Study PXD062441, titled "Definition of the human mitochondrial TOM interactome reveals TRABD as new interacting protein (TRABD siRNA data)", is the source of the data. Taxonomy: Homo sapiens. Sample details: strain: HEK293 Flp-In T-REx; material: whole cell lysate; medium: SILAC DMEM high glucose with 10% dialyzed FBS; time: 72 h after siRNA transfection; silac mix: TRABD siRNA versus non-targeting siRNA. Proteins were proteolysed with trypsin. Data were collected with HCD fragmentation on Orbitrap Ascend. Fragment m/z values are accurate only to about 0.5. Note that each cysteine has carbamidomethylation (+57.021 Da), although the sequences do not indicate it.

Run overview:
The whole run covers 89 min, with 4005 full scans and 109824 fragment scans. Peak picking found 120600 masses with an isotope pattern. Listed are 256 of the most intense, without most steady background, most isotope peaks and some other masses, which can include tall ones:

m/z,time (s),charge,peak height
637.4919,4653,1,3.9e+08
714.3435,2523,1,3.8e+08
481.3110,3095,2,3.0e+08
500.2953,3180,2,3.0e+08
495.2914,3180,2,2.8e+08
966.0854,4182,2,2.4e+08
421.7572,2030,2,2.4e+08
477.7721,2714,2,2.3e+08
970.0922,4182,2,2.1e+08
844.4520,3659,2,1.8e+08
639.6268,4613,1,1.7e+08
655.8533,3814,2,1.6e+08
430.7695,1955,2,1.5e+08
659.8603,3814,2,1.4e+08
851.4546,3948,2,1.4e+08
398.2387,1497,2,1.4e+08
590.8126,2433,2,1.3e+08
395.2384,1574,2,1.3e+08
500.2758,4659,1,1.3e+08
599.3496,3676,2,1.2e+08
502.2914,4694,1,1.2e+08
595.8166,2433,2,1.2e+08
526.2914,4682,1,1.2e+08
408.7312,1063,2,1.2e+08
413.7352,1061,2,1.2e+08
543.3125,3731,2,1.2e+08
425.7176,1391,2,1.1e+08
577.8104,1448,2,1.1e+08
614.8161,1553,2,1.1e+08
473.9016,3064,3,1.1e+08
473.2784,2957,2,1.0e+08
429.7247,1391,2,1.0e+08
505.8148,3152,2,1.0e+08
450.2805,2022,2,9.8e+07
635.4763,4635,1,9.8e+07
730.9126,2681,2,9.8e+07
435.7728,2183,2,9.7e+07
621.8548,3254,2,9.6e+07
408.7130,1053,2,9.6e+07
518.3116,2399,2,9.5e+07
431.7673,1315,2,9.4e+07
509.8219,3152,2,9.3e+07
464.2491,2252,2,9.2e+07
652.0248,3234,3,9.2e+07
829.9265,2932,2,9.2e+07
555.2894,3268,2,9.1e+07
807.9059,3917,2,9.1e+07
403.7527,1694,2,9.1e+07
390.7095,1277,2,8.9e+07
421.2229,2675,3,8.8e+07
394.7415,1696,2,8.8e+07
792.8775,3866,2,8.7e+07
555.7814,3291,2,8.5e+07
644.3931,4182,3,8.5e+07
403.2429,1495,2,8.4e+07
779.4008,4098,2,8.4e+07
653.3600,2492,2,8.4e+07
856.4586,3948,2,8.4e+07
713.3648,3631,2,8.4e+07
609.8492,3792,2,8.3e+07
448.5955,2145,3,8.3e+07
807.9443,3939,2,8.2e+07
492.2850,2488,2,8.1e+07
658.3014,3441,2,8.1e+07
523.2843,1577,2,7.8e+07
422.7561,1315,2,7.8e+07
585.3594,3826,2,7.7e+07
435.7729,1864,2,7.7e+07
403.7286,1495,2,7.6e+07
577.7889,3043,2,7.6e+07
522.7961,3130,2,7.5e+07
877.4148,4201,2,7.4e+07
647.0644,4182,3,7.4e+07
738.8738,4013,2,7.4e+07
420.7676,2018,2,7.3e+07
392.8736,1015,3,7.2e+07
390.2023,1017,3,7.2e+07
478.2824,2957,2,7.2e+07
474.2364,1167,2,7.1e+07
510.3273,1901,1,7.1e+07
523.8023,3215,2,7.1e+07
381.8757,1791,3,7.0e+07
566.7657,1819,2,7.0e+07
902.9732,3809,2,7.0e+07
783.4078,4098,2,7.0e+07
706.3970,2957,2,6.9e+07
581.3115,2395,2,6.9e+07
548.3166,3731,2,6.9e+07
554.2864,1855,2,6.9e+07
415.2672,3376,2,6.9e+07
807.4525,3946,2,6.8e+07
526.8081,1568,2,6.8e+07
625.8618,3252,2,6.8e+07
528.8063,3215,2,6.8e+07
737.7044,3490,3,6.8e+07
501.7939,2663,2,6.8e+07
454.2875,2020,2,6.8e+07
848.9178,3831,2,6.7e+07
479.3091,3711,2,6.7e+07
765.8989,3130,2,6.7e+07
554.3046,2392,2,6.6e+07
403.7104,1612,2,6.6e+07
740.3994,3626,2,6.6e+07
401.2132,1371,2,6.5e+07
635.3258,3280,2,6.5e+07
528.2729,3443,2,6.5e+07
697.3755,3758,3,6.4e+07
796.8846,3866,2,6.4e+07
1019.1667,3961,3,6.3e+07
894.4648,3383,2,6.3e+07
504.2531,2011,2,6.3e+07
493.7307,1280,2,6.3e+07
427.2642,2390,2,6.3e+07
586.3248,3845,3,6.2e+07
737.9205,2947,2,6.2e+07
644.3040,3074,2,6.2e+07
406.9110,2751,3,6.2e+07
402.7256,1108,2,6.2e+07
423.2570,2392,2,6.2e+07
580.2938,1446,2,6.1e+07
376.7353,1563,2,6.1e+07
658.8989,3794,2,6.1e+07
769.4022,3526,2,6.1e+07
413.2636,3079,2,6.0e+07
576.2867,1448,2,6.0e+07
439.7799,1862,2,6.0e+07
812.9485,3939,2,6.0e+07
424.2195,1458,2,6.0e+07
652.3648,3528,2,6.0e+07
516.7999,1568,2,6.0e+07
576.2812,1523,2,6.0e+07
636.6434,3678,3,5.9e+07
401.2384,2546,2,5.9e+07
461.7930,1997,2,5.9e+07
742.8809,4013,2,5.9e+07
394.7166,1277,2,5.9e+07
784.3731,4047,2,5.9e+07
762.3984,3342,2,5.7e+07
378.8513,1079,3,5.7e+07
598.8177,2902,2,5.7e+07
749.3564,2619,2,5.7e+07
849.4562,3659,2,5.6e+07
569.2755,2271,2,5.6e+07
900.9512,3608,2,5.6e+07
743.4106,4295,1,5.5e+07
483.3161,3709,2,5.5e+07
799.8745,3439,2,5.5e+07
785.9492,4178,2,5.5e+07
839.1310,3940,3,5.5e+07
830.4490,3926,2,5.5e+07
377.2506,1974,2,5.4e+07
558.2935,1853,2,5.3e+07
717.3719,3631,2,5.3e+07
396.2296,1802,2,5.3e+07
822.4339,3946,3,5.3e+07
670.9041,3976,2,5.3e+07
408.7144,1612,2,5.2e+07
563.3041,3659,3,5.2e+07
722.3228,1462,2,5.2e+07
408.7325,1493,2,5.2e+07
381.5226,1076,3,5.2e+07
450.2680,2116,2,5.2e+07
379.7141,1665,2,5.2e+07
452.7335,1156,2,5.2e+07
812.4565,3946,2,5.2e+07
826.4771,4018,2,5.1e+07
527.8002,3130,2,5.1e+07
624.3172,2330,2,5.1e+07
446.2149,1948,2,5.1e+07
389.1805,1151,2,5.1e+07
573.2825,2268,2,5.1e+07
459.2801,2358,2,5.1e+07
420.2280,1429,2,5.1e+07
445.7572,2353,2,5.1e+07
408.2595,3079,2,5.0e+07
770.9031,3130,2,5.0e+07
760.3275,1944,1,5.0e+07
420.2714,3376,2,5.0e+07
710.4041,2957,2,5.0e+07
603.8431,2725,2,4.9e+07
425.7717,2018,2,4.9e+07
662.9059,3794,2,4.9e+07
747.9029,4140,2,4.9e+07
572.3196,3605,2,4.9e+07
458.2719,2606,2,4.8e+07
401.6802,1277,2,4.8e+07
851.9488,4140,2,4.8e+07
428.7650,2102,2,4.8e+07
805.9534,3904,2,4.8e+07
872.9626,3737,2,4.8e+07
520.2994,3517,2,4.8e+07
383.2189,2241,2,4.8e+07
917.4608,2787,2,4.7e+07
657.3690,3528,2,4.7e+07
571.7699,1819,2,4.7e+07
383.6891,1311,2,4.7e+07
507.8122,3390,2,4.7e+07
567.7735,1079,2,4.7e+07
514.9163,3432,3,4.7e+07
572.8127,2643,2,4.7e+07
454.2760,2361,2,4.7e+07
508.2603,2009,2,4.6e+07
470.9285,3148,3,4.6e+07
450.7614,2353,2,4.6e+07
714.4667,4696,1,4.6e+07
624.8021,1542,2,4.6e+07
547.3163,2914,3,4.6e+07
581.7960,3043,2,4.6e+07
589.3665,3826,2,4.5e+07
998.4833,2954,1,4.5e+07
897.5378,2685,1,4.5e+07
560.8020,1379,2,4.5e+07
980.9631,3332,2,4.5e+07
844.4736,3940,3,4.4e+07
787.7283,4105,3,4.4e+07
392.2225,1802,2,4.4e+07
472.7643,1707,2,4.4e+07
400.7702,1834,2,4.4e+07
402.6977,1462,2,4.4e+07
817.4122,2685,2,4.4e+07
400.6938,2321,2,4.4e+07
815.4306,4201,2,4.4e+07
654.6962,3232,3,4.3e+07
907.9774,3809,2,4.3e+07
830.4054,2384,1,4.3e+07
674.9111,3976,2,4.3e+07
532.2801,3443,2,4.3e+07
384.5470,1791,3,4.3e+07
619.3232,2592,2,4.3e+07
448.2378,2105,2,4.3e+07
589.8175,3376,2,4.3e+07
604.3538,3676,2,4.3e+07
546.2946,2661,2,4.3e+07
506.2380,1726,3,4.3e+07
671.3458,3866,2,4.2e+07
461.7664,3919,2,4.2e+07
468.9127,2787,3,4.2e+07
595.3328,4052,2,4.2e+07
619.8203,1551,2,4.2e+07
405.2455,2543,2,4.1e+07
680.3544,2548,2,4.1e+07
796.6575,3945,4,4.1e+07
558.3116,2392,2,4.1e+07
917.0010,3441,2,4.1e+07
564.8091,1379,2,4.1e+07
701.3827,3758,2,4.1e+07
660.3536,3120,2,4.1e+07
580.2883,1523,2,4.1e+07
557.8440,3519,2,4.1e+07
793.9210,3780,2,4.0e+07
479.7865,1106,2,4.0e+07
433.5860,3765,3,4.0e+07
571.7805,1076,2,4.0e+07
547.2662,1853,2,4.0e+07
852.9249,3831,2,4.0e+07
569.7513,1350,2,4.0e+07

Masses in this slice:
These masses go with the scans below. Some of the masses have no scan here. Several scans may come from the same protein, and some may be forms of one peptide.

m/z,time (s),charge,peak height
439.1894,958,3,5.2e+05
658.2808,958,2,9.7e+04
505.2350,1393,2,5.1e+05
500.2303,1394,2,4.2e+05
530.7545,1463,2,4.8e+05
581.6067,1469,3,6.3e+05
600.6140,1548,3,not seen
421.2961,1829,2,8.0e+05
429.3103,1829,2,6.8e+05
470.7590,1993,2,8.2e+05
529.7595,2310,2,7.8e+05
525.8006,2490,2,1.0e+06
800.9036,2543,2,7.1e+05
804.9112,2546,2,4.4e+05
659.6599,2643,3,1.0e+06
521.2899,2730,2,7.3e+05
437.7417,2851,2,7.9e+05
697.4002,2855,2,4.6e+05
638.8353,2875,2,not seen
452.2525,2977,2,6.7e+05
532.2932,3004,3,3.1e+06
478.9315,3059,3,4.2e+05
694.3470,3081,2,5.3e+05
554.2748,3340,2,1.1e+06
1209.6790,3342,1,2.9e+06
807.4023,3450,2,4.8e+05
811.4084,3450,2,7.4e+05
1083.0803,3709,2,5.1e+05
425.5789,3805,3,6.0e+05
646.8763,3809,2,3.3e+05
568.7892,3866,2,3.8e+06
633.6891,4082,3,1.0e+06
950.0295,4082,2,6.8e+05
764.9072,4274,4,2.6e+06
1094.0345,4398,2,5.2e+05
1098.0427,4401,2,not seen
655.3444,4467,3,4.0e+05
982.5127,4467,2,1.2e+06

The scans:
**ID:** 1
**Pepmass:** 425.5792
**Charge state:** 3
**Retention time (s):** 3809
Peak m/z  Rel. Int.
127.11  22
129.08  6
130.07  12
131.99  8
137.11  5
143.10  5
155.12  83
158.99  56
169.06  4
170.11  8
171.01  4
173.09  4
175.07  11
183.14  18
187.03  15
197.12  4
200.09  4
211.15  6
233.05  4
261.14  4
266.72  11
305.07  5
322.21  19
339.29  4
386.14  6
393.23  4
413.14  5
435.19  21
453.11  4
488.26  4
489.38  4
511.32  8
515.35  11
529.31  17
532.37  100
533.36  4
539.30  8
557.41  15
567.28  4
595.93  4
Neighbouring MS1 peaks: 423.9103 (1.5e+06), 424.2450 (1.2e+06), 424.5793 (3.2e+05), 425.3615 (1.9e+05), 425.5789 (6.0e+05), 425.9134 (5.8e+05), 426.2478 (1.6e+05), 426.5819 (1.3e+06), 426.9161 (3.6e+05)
Possible peptides:
1. KVESLWPIFR 0.99
From: Protein BUD31 homolog (BUD31, P41223)
Peak identities: 158.99 [Imm-W], 175.07 [y1], 200.09 [a2], 211.15 [b2-NH3], 266.72 [y4++], 322.21 [y2], 339.29 [b3-H2O], 435.19 [y3], 515.35 [y4-NH3 or y8-H2O++], 532.37 [y4], 533.36 [y4 M+1], 539.30 [b5-H2O], 557.41 [b5]

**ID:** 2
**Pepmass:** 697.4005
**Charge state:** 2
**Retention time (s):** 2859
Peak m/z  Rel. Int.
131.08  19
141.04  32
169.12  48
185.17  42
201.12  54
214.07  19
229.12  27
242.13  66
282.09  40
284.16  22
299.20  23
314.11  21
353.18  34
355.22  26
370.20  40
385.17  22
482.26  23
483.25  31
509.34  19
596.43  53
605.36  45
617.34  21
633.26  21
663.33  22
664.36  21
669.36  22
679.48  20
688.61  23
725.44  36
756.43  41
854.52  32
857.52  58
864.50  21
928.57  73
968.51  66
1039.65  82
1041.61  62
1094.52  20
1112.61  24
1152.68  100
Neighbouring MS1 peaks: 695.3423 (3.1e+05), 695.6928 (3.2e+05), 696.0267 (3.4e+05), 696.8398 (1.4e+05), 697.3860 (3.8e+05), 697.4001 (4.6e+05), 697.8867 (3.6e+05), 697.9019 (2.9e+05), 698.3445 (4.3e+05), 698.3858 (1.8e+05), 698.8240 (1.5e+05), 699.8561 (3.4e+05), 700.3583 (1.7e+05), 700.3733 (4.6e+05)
Possible peptides:
1. LAPALATGNTVVMK(+8.01) 0.99
From: Aldehyde dehydrogenase X, mitochondrial (ALDH1B1, P30837)
Peak identities: 185.17 [b2], 282.09 [b3], 353.18 [b4], 385.17 [y3], 509.34 [a6], 605.36 [y12++], 688.61 [precursor-H2O++], 756.43 [y7], 857.52 [y8], 928.57 [y9], 1041.61 [y10], 1112.61 [y11]

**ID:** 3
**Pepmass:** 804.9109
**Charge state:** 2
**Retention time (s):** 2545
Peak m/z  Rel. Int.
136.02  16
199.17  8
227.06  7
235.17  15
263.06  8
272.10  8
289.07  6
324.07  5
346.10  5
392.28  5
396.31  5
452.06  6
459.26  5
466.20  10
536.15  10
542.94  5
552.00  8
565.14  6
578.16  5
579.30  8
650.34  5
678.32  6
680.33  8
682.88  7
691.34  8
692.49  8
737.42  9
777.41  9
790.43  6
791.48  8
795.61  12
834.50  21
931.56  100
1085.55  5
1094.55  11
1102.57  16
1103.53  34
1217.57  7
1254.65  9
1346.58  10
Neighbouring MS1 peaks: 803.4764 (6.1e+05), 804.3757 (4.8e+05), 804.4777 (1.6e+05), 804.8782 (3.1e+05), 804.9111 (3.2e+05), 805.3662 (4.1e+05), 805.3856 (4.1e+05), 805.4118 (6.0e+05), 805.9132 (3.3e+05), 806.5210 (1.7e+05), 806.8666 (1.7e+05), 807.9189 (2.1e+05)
Possible peptides:
1. LLQCYPPPEDAAVK(+8.01) 0.99
From: AP-2 complex subunit alpha-1 (AP2A1, O95782)
Peak identities: 136.02 [Imm-Y], 199.17 [a2], 396.31 [y4], 466.20 [y9++], 650.34 [a5], 678.32 [b5], 682.88 [y12-H2O++], 737.42 [y7], 834.50 [y8], 931.56 [y9], 1094.55 [y10], 1254.65 [y11]

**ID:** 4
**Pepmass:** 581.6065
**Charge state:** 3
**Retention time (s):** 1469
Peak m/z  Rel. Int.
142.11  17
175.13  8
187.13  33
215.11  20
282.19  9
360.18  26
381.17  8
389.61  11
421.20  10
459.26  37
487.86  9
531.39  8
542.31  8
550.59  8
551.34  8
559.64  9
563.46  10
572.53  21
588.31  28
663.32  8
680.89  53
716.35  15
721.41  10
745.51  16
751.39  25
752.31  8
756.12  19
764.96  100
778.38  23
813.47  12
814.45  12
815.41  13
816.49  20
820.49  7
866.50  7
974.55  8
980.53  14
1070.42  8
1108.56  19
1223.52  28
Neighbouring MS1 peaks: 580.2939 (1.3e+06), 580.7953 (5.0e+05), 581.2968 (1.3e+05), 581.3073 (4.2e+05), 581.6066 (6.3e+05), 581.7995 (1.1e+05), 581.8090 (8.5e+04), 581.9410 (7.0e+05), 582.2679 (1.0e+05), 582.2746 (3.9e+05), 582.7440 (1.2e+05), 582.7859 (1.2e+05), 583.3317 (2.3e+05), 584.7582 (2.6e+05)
Possible peptides:
1. ITPAHDQNDYEVGQR 0.99
From: Valine--tRNA ligase (VARS1, P26640)
Peak identities: 175.13 [y1], 187.13 [a2], 215.11 [b2], 360.18 [y3], 459.26 [y4], 487.86 [b9-H2O++], 588.31 [y5], 680.89 [y11++], 716.35 [y12++], 751.39 [y6], 752.31 [y6 M+1], 764.96 [y13++], 815.41 [y14++], 866.50 [y7], 980.53 [y8], 1108.56 [y9], 1223.52 [y10]

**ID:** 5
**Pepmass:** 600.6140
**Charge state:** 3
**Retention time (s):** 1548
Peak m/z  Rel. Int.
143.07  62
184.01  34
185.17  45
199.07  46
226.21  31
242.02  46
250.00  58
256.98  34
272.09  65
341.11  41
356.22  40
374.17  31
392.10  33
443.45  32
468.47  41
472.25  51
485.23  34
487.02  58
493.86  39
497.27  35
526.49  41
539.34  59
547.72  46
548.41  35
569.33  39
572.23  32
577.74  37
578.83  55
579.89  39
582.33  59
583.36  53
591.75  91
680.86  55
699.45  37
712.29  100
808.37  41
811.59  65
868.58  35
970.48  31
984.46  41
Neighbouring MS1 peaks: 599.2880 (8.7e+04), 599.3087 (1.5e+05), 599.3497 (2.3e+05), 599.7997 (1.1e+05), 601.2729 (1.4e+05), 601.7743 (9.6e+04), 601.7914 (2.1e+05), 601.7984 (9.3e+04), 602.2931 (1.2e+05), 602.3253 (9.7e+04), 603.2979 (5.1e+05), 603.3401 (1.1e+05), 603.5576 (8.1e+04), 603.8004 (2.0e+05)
Possible peptides: no confident match

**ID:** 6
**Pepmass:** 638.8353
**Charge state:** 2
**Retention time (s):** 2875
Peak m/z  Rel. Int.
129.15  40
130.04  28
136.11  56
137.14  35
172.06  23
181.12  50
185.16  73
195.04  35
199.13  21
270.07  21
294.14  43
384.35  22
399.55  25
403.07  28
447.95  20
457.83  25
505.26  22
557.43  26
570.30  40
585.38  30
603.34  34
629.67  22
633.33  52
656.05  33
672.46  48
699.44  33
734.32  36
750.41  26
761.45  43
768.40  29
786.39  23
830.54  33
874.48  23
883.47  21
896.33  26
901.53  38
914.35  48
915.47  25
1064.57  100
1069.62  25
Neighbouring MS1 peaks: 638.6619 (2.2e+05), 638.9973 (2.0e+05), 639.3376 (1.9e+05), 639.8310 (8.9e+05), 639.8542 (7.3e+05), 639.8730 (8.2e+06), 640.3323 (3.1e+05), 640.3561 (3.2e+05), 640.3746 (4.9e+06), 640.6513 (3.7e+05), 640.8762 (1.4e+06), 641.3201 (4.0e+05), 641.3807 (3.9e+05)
Possible peptides:
1. VIGAGEFGEVYK(+8.01) 0.70
From: Ephrin type-A receptor 2 (EPHA2, P29317) (or a close relative), if the peptide is right
Peak identities: 136.11 [Imm-Y], 185.16 [a2], 195.04 [b2-H2O], 270.07 [b3], 585.38 [y5-H2O], 603.34 [y5], 629.67 [precursor-H2O++], 750.41 [y6], 1064.57 [y10]

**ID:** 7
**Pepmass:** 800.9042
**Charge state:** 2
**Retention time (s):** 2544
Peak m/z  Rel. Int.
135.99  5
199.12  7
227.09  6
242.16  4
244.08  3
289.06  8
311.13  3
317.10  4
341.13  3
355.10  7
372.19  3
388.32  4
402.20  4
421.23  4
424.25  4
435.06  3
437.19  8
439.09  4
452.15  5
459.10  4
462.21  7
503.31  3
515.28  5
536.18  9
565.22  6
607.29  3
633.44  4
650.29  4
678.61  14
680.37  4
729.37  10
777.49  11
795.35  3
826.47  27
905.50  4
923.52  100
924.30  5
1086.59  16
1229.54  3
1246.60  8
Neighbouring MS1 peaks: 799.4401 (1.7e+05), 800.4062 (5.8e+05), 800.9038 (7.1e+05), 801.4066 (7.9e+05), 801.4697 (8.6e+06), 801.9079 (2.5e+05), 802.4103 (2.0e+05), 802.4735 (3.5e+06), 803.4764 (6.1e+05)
Relative to scan 3, this peptide measures about 8.01 Da lighter. Shifted by that mass, divided by the ion's charge: scan 3's y4 to 388.32, y7 to 729.37, y8 to 826.47, y9 to 923.52, y9++ to 462.21.
Possible peptides:
1. LLQCYPPPEDAAVK 0.99
From: AP-2 complex subunit alpha-1 (AP2A1, O95782)
Peak identities: 135.99 [Imm-Y], 199.12 [a2], 227.09 [b2], 317.10 [y3], 388.32 [y4], 462.21 [y9++], 503.31 [y5], 515.28 [b4], 650.29 [a5], 729.37 [y7], 826.47 [y8], 905.50 [y9-H2O], 923.52 [y9], 1086.59 [y10], 1229.54 [y11-NH3], 1246.60 [y11]

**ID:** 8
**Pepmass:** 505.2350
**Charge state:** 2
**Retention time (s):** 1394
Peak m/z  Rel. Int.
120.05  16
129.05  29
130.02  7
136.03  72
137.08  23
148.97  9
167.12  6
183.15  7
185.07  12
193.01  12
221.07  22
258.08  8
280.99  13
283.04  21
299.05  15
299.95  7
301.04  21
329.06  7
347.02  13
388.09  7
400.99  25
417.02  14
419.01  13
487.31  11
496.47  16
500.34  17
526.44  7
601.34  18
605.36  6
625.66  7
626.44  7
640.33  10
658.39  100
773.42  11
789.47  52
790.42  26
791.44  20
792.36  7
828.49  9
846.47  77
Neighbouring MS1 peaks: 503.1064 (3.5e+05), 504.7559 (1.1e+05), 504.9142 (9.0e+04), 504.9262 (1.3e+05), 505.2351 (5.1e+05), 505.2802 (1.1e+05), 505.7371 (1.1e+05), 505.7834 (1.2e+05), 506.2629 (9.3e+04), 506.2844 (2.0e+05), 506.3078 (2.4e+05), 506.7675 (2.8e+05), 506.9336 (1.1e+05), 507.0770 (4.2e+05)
Possible peptides:
1. YGMGTSVER(+10.01) 0.99
From: Pyruvate dehydrogenase E1 component subunit alpha, somatic form, mitochondrial (PDHA1, P08559)
Peak identities: 167.12 [y1-H2O], 185.07 [y1], 193.01 [a2], 221.07 [b2], 496.47 [precursor-H2O++], 500.34 [y4], 601.34 [y5], 640.33 [y6-H2O], 658.39 [y6], 789.47 [y7], 790.42 [y7 M+1], 828.49 [y8-H2O], 846.47 [y8]

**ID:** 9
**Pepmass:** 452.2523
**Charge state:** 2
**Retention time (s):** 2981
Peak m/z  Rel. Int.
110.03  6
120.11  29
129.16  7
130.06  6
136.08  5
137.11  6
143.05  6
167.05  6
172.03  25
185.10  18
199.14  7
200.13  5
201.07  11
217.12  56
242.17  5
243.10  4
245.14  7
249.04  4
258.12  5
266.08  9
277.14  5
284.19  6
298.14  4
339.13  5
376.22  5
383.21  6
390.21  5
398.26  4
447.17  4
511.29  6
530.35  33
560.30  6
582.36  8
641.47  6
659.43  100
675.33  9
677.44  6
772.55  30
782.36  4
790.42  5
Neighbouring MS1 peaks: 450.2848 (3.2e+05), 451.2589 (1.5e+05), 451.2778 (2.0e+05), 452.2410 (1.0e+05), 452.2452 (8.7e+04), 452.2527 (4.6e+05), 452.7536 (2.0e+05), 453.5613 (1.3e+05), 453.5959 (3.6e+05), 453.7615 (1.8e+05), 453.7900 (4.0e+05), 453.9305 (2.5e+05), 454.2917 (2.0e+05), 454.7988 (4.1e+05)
Possible peptides:
1. MIEFVVR(+10.01) 0.99
From: U2 snRNP-associated SURP motif-containing protein (U2SURP, O15042)
Peak identities: 120.11 [Imm-F], 167.05 [y1-H2O], 185.10 [y1], 217.12 [a2], 245.14 [b2], 266.08 [y4++ or y2-H2O], 284.19 [y2], 383.21 [y3], 530.35 [y4], 641.47 [y5-H2O], 659.43 [y5], 772.55 [y6]

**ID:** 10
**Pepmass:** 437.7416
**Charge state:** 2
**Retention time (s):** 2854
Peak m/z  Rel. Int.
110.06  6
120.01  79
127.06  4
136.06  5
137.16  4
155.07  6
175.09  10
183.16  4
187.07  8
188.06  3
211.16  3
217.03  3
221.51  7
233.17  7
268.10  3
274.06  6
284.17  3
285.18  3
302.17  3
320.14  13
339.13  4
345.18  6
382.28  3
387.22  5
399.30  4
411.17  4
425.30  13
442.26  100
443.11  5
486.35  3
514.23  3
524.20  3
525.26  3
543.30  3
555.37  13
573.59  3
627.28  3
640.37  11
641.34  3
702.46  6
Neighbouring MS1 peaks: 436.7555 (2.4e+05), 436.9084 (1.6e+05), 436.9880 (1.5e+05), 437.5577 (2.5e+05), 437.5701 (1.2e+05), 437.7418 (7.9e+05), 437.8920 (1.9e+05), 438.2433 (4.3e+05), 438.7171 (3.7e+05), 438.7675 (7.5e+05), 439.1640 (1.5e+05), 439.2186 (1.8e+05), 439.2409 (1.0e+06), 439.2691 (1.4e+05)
Possible peptides:
1. GDFIPGLR 0.98
From: Pyruvate dehydrogenase E1 component subunit alpha, somatic form, mitochondrial (PDHA1, P08559)
Peak identities: 120.01 [Imm-F], 155.07 [b2-H2O], 175.09 [y1], 302.17 [b3-H2O], 320.14 [b3], 345.18 [y3], 425.30 [y4-NH3], 442.26 [y4], 443.11 [y4 M+1], 555.37 [y5], 702.46 [y6]

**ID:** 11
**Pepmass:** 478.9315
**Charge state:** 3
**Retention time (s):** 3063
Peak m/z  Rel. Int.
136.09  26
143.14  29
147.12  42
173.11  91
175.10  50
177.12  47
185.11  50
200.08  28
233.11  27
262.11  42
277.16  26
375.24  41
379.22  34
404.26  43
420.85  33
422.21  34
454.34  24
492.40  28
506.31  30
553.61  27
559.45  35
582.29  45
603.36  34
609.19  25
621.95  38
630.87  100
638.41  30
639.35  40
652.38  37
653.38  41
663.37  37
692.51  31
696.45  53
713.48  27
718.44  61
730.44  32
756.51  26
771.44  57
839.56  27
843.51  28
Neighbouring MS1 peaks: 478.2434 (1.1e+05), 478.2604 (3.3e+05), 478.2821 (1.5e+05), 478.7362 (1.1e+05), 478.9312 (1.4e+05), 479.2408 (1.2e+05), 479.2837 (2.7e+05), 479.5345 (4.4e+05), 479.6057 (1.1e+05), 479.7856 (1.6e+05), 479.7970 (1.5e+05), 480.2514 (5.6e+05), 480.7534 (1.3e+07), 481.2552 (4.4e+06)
Possible peptides:
1. SSPPVQFSLLHSK(+8.01) 0.99
From: AP-2 complex subunit alpha-1 (AP2A1, O95782)
Peak identities: 147.12 [a2], 175.10 [b2], 379.22 [y3], 492.40 [y4], 582.29 [y10++], 630.87 [y11++], 692.51 [y6], 839.56 [y7]

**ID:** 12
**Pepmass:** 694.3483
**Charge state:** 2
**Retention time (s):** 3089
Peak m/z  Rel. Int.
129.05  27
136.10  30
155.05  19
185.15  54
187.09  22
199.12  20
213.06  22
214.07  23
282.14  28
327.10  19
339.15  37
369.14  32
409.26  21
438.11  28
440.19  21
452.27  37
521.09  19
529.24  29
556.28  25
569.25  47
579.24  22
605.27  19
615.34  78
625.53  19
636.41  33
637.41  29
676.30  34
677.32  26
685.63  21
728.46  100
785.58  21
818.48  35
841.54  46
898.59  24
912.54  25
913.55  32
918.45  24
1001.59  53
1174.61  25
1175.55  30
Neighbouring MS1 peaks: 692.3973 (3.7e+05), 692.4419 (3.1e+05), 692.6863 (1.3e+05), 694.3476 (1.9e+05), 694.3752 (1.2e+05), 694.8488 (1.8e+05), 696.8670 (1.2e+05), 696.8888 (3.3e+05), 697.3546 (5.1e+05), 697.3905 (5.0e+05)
Possible peptides:
1. EEQCILYLGPR(+10.01) 0.99
From: Peptidyl-prolyl cis-trans isomerase FKBP5 (FKBP5, Q13451)
Peak identities: 136.10 [Imm-Y], 185.15 [y1], 282.14 [y2], 339.15 [y3], 369.14 [b3-H2O], 452.27 [y4], 529.24 [b4-H2O], 615.34 [y5], 685.63 [precursor-H2O++], 728.46 [y6], 841.54 [y7], 918.45 [b7-H2O], 1001.59 [y8], 1175.55 [a10]

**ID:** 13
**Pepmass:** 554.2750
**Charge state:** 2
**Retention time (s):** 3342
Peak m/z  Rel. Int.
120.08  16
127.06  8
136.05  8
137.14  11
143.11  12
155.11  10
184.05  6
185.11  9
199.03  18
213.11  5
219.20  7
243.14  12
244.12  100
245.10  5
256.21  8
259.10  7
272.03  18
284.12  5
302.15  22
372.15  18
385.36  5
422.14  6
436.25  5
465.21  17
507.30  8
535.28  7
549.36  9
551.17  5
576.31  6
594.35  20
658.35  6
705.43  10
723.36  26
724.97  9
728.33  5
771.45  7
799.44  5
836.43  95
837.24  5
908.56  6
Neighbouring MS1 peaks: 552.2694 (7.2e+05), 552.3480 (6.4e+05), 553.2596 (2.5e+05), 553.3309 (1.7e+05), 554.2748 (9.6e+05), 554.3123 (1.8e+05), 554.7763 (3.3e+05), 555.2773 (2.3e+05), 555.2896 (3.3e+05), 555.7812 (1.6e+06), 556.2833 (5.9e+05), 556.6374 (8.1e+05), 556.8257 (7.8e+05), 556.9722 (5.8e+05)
Possible peptides: none found

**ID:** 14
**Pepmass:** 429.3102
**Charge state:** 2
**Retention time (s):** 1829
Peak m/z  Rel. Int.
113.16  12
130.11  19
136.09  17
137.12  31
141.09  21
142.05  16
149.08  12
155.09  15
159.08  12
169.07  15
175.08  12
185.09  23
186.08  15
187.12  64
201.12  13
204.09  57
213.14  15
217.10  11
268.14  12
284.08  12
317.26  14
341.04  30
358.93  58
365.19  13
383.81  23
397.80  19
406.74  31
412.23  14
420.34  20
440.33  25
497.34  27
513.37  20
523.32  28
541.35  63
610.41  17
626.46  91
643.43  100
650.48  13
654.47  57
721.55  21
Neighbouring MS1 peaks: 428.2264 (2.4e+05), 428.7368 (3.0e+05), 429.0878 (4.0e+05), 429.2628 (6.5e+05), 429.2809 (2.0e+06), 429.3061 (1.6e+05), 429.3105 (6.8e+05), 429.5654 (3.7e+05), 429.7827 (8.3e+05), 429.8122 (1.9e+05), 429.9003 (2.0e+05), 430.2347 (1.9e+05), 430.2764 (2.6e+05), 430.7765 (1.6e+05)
Possible peptides:
1. K(+8.01)AVLVALK(+8.01) 0.65
From: Valine--tRNA ligase (VARS1, P26640), if the peptide is right
Peak identities: 137.12 [y1-H2O], 155.09 [y1], 268.14 [y2], 650.48 [y6], 721.55 [y7]

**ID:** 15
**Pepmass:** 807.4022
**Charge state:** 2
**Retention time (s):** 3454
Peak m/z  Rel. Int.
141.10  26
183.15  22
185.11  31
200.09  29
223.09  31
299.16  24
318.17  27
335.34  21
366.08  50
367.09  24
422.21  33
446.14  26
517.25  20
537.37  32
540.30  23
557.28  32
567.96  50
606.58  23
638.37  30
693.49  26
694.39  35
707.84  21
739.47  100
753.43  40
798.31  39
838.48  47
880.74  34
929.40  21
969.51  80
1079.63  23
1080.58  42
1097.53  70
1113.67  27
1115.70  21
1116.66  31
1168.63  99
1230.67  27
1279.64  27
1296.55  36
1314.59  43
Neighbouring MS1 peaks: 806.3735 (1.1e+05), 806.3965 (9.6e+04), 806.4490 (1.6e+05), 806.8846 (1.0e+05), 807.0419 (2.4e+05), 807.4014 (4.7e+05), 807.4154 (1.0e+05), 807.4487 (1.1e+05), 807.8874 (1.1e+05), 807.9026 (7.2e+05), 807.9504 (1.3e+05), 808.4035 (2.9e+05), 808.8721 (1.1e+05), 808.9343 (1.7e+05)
Possible peptides:
1. FGIQAQMVTTDFQK 0.99
From: Proteasome subunit beta type-3 (PSMB3, P49720)
Peak identities: 318.17 [b3], 422.21 [y3], 446.14 [b4], 517.25 [b5], 537.37 [y4], 540.30 [y9-H2O++], 638.37 [y5], 739.47 [y6], 798.31 [precursor-H2O++], 838.48 [y7], 969.51 [y8], 1079.63 [y9-H2O], 1080.58 [y9-NH3], 1097.53 [y9], 1168.63 [y10], 1279.64 [y11-NH3], 1296.55 [y11]

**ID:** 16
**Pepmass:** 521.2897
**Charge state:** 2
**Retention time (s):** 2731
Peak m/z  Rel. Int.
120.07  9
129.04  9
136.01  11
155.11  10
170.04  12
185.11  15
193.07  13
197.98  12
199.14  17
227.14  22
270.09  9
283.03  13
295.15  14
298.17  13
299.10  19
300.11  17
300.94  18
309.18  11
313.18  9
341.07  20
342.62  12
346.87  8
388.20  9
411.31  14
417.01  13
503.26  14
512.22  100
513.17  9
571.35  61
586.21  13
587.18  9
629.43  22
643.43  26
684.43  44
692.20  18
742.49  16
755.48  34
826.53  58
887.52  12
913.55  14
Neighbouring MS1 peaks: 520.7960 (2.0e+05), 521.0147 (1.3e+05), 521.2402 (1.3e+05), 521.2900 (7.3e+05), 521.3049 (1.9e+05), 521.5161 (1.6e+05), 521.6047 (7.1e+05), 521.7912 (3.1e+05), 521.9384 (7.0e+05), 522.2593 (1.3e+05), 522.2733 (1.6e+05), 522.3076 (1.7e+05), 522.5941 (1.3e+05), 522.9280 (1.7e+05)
Possible peptides:
1. QSAALCLLR(+10.01) 0.99
From: AP-2 complex subunit alpha-1 (AP2A1, O95782) (or a close relative)
Peak identities: 185.11 [y1], 199.14 [b2-NH3], 270.09 [b3-NH3], 298.17 [y2], 341.07 [b4-NH3], 411.31 [y3], 512.22 [precursor-H2O++], 571.35 [y4], 684.43 [y5], 755.48 [y6], 826.53 [y7], 913.55 [y8]

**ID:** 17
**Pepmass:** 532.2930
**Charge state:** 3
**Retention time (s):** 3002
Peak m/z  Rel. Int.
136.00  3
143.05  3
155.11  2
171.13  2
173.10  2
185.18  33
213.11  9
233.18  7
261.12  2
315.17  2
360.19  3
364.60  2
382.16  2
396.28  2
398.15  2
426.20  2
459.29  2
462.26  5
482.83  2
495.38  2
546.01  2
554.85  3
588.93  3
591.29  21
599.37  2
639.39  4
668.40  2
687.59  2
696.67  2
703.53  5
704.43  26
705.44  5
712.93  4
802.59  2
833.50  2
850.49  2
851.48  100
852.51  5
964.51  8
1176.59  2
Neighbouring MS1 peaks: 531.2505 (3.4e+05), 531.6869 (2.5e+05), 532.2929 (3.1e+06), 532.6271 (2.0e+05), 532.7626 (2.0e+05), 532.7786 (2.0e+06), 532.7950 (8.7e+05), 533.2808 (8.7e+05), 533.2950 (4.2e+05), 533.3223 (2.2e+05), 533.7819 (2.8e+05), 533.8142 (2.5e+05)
Possible peptides:
1. VAFTGSTEVGHLIQK(+8.01) 0.99
From: Aldehyde dehydrogenase X, mitochondrial (ALDH1B1, P30837)
Peak identities: 143.05 [a2], 171.13 [b2], 588.93 [y11++], 591.29 [b12-H2O++], 639.39 [y12++], 703.53 [y6], 712.93 [y13++], 802.59 [y7]

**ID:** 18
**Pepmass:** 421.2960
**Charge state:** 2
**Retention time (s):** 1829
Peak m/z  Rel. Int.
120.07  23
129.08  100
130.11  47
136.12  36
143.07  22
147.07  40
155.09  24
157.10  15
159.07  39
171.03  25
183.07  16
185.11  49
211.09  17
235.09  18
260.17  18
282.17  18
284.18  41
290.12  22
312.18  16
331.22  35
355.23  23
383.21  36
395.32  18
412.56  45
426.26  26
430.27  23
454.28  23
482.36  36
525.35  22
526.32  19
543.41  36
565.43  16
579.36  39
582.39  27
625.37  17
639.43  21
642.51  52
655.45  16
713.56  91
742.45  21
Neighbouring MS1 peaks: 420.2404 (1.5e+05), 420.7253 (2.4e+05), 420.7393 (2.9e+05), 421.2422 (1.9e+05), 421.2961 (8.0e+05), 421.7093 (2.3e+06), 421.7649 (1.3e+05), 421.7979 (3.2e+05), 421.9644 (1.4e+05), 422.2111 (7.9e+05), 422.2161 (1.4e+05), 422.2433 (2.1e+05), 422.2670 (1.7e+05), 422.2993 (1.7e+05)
Possible peptides:
1. KAVLVALK 0.99
From: Valine--tRNA ligase (VARS1, P26640)
Peak identities: 129.08 [y1-H2O], 147.07 [y1], 183.07 [b2-NH3], 260.17 [y2], 282.17 [b3-NH3], 331.22 [y3], 395.32 [b4-NH3], 412.56 [precursor-H2O++], 430.27 [y4], 525.35 [y5-H2O], 543.41 [y5], 565.43 [b6-NH3], 582.39 [b6], 642.51 [y6], 713.56 [y7]

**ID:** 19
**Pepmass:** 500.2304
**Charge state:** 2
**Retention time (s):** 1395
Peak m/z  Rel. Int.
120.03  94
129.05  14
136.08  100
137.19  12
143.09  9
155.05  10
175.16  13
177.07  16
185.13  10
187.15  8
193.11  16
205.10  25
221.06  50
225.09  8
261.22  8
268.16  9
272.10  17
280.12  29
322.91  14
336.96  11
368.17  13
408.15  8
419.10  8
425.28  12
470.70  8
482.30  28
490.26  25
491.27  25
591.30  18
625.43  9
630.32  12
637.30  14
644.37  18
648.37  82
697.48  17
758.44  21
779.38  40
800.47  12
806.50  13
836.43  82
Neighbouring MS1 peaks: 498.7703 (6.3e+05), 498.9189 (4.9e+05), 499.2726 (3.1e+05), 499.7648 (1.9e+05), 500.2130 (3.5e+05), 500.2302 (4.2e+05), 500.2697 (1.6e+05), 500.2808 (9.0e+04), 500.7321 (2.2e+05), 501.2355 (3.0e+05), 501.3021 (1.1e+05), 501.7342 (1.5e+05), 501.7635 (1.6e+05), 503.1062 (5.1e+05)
Compared with scan 8, the neutral mass is about 10.01 Da lighter. Shared peaks include scan 8's b2. Shifted by that mass: that scan's y1 to 175.16, y4 to 490.26, y5 to 591.30, y6 to 648.37, y7 to 779.38.
Possible peptides:
1. YGMGTSVER 0.99
From: Pyruvate dehydrogenase E1 component subunit alpha, somatic form, mitochondrial (PDHA1, P08559)
Peak identities: 175.16 [y1], 193.11 [a2], 221.06 [b2], 419.10 [y8++], 490.26 [y4], 491.27 [precursor-H2O++], 591.30 [y5], 630.32 [y6-H2O], 648.37 [y6], 779.38 [y7], 836.43 [y8]

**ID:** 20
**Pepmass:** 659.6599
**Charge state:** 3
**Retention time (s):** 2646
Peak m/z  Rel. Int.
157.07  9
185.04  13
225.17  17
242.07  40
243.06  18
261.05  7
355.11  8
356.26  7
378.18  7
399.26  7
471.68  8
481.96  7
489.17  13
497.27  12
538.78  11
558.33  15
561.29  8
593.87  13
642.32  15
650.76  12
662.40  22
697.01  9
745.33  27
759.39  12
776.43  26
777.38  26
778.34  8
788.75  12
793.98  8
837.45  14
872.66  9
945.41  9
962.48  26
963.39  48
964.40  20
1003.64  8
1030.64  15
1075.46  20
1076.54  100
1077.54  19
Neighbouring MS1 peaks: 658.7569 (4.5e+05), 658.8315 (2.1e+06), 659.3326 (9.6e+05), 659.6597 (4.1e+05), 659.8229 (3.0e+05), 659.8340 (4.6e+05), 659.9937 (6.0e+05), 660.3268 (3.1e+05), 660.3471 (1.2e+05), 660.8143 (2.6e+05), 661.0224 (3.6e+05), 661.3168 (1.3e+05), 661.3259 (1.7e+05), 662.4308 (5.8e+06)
Possible peptides:
1. GFVPSPTSQPGGHESLVDR(+10.01) 0.90
From: Valine--tRNA ligase (VARS1, P26640)
Peak identities: 185.04 [y1], 399.26 [y3], 497.27 [y14+++], 538.78 [y10++], 593.87 [y11-H2O++], 697.01 [y13++], 745.33 [y14++ or a8], 788.75 [y15++], 837.45 [y16++], 962.48 [y9-NH3], 1076.54 [y10], 1077.54 [y10 M+1]

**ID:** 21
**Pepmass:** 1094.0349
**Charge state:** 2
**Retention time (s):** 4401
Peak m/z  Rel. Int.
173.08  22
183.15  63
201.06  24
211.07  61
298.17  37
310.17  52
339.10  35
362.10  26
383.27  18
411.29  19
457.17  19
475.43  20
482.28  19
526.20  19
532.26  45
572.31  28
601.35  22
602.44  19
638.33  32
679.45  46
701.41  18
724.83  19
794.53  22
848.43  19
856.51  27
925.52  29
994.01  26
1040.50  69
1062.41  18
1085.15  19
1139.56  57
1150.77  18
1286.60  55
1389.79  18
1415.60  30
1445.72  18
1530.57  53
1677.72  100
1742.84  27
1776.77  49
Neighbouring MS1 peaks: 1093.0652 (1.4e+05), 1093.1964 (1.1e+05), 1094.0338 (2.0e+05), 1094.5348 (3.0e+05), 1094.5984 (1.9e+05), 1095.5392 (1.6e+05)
Possible peptides:
1. SLPIVFDEFVDMDFGTGAVK 0.99
From: Valine--tRNA ligase (VARS1, P26640)
Peak identities: 173.08 [a2], 183.15 [b2-H2O], 201.06 [b2], 298.17 [b3], 383.27 [a4], 411.29 [b4], 457.17 [y5-H2O], 475.43 [y5], 482.28 [a5], 532.26 [y6], 679.45 [y7], 794.53 [y8], 925.52 [y9], 994.01 [y18++], 1040.50 [y10], 1085.15 [precursor-H2O++], 1139.56 [y11], 1286.60 [y12], 1415.60 [y13], 1530.57 [y14], 1677.72 [y15], 1776.77 [y16]

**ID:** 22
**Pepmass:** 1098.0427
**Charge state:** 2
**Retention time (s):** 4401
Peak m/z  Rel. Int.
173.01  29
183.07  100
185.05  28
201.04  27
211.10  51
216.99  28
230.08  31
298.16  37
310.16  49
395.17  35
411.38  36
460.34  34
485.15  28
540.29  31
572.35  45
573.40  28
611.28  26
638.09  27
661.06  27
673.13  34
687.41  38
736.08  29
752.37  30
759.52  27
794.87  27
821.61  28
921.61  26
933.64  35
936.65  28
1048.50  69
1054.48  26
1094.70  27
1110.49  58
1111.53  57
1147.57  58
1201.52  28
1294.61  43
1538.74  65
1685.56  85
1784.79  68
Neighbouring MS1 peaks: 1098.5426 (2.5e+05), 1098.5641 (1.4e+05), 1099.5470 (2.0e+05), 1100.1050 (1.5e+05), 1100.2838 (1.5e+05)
Compared with scan 21, this peptide measures about 8.02 Da heavier. The peaks in common include that scan's b2, b3 and b4. Moved by the same mass: that scan's y6 to 540.29, y7 to 687.41, y9 to 933.64, y11 to 1147.57, y12 to 1294.61.
Possible peptides:
1. SLPIVFDEFVDMDFGTGAVK(+8.01) 0.99
From: Valine--tRNA ligase (VARS1, P26640)
Peak identities: 173.01 [a2], 183.07 [b2-H2O], 201.04 [b2], 298.16 [b3], 411.38 [b4], 540.29 [y6], 687.41 [y7], 933.64 [y9], 1048.50 [y10 or b9], 1054.48 [y19++], 1147.57 [y11], 1294.61 [y12], 1538.74 [y14], 1685.56 [y15], 1784.79 [y16]

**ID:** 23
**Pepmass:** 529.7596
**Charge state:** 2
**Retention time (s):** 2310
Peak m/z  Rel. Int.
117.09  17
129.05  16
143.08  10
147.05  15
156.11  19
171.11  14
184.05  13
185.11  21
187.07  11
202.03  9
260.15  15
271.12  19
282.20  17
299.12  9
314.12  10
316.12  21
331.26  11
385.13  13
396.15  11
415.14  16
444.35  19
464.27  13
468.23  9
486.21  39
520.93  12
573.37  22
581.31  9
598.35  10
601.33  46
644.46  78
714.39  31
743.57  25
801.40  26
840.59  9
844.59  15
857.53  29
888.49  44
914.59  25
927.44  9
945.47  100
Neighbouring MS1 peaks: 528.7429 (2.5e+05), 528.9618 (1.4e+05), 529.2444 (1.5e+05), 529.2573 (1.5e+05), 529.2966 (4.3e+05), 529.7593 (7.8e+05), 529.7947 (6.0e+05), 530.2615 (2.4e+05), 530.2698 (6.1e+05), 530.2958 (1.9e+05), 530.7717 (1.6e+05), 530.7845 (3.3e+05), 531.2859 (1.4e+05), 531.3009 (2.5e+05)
Possible peptides:
1. LGSSLDWDR(+10.01) 0.99
From: Valine--tRNA ligase (VARS1, P26640)
Peak identities: 143.08 [a2], 171.11 [b2], 185.11 [y1], 282.20 [y2-H2O], 468.23 [y3-H2O], 486.21 [y3], 520.93 [precursor-H2O++], 573.37 [b6], 601.33 [y4], 714.39 [y5], 801.40 [y6], 888.49 [y7], 927.44 [y8-H2O], 945.47 [y8]

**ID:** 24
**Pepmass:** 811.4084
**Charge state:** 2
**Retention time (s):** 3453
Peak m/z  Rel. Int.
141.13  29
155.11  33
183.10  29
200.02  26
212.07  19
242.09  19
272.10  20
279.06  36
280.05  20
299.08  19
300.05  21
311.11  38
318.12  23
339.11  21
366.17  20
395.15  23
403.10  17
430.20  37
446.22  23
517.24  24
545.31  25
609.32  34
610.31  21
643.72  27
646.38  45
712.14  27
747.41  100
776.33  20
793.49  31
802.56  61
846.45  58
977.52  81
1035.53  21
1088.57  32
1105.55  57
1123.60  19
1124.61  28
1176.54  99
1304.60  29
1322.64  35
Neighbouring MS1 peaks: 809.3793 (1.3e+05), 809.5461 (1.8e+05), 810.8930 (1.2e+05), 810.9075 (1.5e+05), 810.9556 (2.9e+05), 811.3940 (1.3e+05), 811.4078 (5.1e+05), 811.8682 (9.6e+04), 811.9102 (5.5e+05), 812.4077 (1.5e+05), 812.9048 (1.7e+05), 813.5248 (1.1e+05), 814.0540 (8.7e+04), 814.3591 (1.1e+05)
Relative to scan 15, this peptide measures about 8.01 Da heavier. Recurring here: scan 15's b3, b4 and b5. Shifted by that mass: scan 15's y3 to 430.20, y4 to 545.31, y5 to 646.38, y6 to 747.41, y7 to 846.45.
Possible peptides:
1. FGIQAQMVTTDFQK(+8.01) 0.99
From: Proteasome subunit beta type-3 (PSMB3, P49720)
Peak identities: 155.11 [y1], 300.05 [b3-H2O], 318.12 [b3], 430.20 [y3], 446.22 [b4], 517.24 [b5], 545.31 [y4], 646.38 [y5], 747.41 [y6], 776.33 [b7], 802.56 [precursor-H2O++], 846.45 [y7], 977.52 [y8], 1105.55 [y9], 1176.54 [y10], 1304.60 [y11], 1322.64 [b12-NH3]

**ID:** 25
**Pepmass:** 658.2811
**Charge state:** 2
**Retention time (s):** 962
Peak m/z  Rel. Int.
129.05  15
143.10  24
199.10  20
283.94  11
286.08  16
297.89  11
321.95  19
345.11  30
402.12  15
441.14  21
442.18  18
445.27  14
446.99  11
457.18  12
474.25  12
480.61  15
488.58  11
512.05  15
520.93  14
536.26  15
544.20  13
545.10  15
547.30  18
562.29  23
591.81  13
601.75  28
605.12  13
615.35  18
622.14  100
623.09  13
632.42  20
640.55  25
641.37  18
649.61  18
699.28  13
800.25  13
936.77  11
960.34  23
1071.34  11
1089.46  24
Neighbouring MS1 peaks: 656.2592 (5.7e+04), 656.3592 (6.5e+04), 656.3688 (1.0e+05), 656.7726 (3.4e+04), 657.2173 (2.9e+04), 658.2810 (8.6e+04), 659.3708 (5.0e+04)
Possible peptides:
1. IIECTHCGCR(+10.01) 0.99
From: Protein BUD31 homolog (BUD31, P41223)
Peak identities: 199.10 [a2], 345.11 [y2], 402.12 [y3], 480.61 [y7++], 544.20 [y4-H2O], 545.10 [y4-NH3 or y8++], 562.29 [y4], 601.75 [y9++], 649.61 [precursor-H2O++], 699.28 [y5], 800.25 [y6], 960.34 [y7], 1071.34 [y8-H2O], 1089.46 [y8]

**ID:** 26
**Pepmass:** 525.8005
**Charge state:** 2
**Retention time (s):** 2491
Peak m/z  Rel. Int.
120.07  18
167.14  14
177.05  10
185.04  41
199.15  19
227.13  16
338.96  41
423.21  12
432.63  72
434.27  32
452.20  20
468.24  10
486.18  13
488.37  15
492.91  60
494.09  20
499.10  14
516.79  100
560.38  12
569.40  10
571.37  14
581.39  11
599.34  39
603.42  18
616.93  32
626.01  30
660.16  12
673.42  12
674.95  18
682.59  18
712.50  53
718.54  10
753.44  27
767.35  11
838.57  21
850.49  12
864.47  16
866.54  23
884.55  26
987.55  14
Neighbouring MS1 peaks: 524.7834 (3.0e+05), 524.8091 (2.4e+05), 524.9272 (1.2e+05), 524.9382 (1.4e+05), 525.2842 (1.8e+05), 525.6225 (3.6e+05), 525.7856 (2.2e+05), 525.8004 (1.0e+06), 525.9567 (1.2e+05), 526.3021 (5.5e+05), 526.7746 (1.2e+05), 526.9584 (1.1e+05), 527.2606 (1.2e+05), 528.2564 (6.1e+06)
Possible peptides:
1. R(+10.01)GDFIPGLR(+10.01) 0.99
From: Pyruvate dehydrogenase E1 component subunit alpha, somatic form, mitochondrial (PDHA1, P08559)
Peak identities: 120.07 [Imm-F], 167.14 [y1-H2O], 185.04 [y1], 227.13 [y4++], 452.20 [y4], 468.24 [b4-H2O], 486.18 [b4], 516.79 [precursor-H2O++], 571.37 [a5], 581.39 [b5-H2O], 599.34 [b5], 712.50 [y6], 753.44 [b7], 866.54 [b8], 884.55 [y8]

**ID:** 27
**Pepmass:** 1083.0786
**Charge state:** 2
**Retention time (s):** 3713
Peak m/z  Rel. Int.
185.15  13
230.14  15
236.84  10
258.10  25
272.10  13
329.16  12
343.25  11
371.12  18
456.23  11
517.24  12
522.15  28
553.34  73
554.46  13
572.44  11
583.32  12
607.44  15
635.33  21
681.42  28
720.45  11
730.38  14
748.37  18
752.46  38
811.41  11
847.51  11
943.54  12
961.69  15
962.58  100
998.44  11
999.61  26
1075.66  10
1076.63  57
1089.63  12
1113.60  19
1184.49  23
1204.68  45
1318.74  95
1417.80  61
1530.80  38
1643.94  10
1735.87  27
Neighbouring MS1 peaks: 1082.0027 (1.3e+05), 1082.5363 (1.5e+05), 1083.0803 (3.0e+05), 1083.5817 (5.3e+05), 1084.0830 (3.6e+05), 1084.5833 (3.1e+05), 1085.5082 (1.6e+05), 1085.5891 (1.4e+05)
Possible peptides:
1. TYQELLVNQNPIAQPLASR(+10.01) 0.99
From: H/ACA ribonucleoprotein complex subunit 2 (NHP2, Q9NX24)
Peak identities: 185.15 [y1], 272.10 [y2], 343.25 [y3], 456.23 [y4], 522.15 [b4], 553.34 [y5], 554.46 [y5 M+1], 607.44 [a5], 635.33 [b5], 681.42 [y6], 720.45 [a6], 730.38 [b6-H2O], 748.37 [b6], 752.46 [y7], 847.51 [b7], 943.54 [b8-H2O], 961.69 [b8], 962.58 [y9], 1076.63 [y10], 1089.63 [b9], 1204.68 [y11], 1318.74 [y12], 1417.80 [y13], 1530.80 [y14], 1643.94 [y15]

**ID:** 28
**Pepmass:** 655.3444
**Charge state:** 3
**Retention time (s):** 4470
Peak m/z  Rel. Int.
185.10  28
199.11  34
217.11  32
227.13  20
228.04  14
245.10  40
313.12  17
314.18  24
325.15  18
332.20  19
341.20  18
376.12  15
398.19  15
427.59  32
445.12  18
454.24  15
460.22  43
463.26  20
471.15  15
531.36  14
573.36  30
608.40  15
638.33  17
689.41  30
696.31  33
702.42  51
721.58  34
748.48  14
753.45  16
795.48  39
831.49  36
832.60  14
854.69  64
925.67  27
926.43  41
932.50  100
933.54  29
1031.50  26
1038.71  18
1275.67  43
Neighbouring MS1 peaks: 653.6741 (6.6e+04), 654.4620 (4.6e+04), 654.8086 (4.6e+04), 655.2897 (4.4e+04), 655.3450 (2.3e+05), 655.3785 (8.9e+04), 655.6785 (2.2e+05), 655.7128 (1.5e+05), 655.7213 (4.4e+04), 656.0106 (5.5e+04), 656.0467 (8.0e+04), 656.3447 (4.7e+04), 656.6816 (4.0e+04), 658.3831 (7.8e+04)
Possible peptides:
1. LLSPFMPFVTEELFQR(+10.01) 0.99
From: Valine--tRNA ligase (VARS1, P26640)
Peak identities: 185.10 [y1], 199.11 [a2], 227.13 [b2], 313.12 [y2], 314.18 [b3], 460.22 [y3], 573.36 [y4], 638.33 [y10++], 689.41 [b6], 696.31 [b12++], 702.42 [y5], 831.49 [y6], 832.60 [y6 M+1], 926.43 [y15++], 932.50 [y7], 1031.50 [y8], 1275.67 [y10]

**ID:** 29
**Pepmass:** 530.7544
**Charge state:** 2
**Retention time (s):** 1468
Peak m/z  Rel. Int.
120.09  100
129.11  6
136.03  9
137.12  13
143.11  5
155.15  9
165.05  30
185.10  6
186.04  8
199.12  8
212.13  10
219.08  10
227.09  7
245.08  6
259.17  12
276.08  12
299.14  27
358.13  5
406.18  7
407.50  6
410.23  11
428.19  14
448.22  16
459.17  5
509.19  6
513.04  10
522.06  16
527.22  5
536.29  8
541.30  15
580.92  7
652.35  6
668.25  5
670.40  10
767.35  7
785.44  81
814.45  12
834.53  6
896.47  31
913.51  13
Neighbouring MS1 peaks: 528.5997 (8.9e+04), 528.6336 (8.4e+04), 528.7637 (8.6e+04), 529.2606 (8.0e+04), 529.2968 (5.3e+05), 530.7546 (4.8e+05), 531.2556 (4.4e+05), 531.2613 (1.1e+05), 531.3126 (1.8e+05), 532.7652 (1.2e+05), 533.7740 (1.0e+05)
Possible peptides:
1. FQDELESGK(+8.01) 0.99
From: U2 snRNP-associated SURP motif-containing protein (U2SURP, O15042)
Peak identities: 137.12 [y1-H2O], 155.15 [y1], 212.13 [y2], 259.17 [b2-NH3], 276.08 [b2], 299.14 [y3], 410.23 [y4-H2O], 428.19 [y4], 448.22 [y8-H2O++], 522.06 [precursor-H2O++], 541.30 [y5], 652.35 [y6-H2O], 670.40 [y6], 767.35 [y7-H2O], 785.44 [y7], 896.47 [y8-NH3], 913.51 [y8]

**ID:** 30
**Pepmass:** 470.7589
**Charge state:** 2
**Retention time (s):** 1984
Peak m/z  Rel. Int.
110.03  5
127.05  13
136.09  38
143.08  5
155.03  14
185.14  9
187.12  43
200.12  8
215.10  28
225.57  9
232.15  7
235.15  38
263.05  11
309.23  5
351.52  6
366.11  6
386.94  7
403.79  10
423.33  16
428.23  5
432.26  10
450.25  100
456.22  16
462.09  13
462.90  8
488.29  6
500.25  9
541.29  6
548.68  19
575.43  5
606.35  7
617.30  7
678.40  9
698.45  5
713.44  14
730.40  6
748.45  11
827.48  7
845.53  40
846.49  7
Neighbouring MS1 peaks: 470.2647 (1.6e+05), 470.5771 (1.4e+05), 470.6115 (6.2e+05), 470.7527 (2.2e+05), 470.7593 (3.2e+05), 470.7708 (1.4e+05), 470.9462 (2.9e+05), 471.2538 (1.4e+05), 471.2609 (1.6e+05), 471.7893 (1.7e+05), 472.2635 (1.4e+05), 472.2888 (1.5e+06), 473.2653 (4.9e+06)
Possible peptides: no reliable match

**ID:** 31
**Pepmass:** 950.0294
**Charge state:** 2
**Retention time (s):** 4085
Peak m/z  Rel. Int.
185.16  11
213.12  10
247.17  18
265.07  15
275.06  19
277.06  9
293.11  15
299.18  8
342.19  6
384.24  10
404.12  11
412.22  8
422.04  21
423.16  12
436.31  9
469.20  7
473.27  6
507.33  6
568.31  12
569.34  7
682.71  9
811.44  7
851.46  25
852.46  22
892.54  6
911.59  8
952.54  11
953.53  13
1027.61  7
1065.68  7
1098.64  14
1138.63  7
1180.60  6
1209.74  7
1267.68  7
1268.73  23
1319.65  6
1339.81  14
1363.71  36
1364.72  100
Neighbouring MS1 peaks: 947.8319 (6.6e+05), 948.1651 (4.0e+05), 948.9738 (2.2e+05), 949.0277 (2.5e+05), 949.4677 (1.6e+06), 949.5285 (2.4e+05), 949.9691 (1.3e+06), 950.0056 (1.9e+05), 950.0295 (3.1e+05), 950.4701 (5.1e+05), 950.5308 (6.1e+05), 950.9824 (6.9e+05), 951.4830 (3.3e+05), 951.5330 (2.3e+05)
Possible peptides:
1. LYIGLAGLATDVQTVAQR(+10.01) 0.90
From: Proteasome subunit beta type-3 (PSMB3, P49720)
Peak identities: 185.16 [y1], 277.06 [b2], 384.24 [y3], 811.44 [y7], 1027.61 [y9], 1098.64 [y10], 1268.73 [y12], 1339.81 [y13]

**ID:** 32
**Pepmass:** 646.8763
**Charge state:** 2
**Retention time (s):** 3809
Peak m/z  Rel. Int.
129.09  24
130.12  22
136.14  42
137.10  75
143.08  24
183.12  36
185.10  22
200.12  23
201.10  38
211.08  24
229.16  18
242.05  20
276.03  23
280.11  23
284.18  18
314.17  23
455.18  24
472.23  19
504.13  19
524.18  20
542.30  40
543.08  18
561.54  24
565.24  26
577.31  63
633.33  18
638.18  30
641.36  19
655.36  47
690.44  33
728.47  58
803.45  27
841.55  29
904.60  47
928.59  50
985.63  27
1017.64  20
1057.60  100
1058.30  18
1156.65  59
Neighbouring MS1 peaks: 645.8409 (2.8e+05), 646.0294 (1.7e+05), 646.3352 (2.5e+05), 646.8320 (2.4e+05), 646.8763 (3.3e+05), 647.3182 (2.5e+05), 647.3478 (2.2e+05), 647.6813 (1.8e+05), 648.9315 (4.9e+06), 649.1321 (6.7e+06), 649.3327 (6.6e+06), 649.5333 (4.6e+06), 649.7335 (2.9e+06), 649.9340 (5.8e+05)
Possible peptides:
1. K(+8.01)VESLWPIFR(+10.01) 0.99
From: Protein BUD31 homolog (BUD31, P41223)
Peak identities: 185.10 [y1], 314.17 [y2-H2O], 542.30 [y4], 565.24 [b5], 638.18 [precursor-H2O++], 728.47 [y5], 841.55 [y6], 928.59 [y7], 1057.60 [y8], 1156.65 [y9]

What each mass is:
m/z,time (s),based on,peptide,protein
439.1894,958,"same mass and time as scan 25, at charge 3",IIECTHCGCR(+10.01),BUD31
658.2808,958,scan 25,IIECTHCGCR(+10.01),BUD31
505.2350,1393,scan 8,YGMGTSVER(+10.01),PDHA1
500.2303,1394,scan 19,YGMGTSVER,PDHA1
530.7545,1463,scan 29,FQDELESGK(+8.01),U2SURP
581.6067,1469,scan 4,ITPAHDQNDYEVGQR,VARS1
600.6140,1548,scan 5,not assigned,-
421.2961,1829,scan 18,KAVLVALK,VARS1
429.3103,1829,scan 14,K(+8.01)AVLVALK(+8.01) (uncertain),"VARS1, if the peptide is right"
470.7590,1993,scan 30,not assigned,-
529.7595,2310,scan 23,LGSSLDWDR(+10.01),VARS1
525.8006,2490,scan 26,R(+10.01)GDFIPGLR(+10.01),PDHA1
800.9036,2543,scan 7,LLQCYPPPEDAAVK,AP2A1
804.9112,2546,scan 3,LLQCYPPPEDAAVK(+8.01),AP2A1
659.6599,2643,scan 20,GFVPSPTSQPGGHESLVDR(+10.01),VARS1
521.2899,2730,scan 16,QSAALCLLR(+10.01),AP2A1 (or a close relative)
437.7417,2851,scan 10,GDFIPGLR,PDHA1
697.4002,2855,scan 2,LAPALATGNTVVMK(+8.01),ALDH1B1
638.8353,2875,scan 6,VIGAGEFGEVYK(+8.01) (uncertain),"EPHA2 (or a close relative), if the peptide is right"
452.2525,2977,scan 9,MIEFVVR(+10.01),U2SURP
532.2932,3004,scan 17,VAFTGSTEVGHLIQK(+8.01),ALDH1B1
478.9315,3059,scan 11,SSPPVQFSLLHSK(+8.01),AP2A1
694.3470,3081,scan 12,EEQCILYLGPR(+10.01),FKBP5
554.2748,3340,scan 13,not assigned,-
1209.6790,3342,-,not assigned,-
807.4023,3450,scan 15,FGIQAQMVTTDFQK,PSMB3
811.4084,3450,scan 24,FGIQAQMVTTDFQK(+8.01),PSMB3
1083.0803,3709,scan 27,TYQELLVNQNPIAQPLASR(+10.01),NHP2
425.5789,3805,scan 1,KVESLWPIFR,BUD31
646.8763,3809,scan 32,K(+8.01)VESLWPIFR(+10.01),BUD31
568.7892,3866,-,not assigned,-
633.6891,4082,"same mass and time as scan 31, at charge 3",LYIGLAGLATDVQTVAQR(+10.01),PSMB3
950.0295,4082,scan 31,LYIGLAGLATDVQTVAQR(+10.01),PSMB3
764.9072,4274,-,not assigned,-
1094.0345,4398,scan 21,SLPIVFDEFVDMDFGTGAVK,VARS1
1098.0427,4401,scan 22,SLPIVFDEFVDMDFGTGAVK(+8.01),VARS1
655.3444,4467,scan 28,LLSPFMPFVTEELFQR(+10.01),VARS1
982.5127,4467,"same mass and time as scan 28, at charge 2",LLSPFMPFVTEELFQR(+10.01),VARS1

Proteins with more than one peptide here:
- Scans 1, 25 and 32: 2 peptides of Protein BUD31 homolog (BUD31, P41223). These scans cover residues 42-51 and 131-140 of its 144 residues.
- Scans 2 and 17: 2 peptides of Aldehyde dehydrogenase X, mitochondrial (ALDH1B1, P30837). These scans cover residues 196-209 and 258-272 of its 517 residues.
- Scans 3, 7, 11 and 16: 3 peptides of AP-2 complex subunit alpha-1 (AP2A1, O95782). These scans cover residues 166-174, 264-277 and 517-529 of its 977 residues. 1 of the peptides could also come from a close relative.
- Scans 4, 18, 20, 21, 22, 23 and 28: 6 peptides of Valine--tRNA ligase (VARS1, P26640). These scans cover residues 434-442, 572-606, 638-645, 967-985 and 1059-1074 of its 1264 residues. Scan 14 may belong here too.
- Scans 8, 10, 19 and 26: 3 peptides of Pyruvate dehydrogenase E1 component subunit alpha, somatic form, mitochondrial (PDHA1, P08559). These scans cover residues 227-235 and 245-253 of its 390 residues.
- Scans 9 and 29: 2 peptides of U2 snRNP-associated SURP motif-containing protein (U2SURP, O15042). These scans cover residues 434-440 and 854-862 of its 1029 residues.
- Scans 15, 24 and 31: 2 peptides of Proteasome subunit beta type-3 (PSMB3, P49720). These scans cover residues 28-41 and 49-66 of its 205 residues.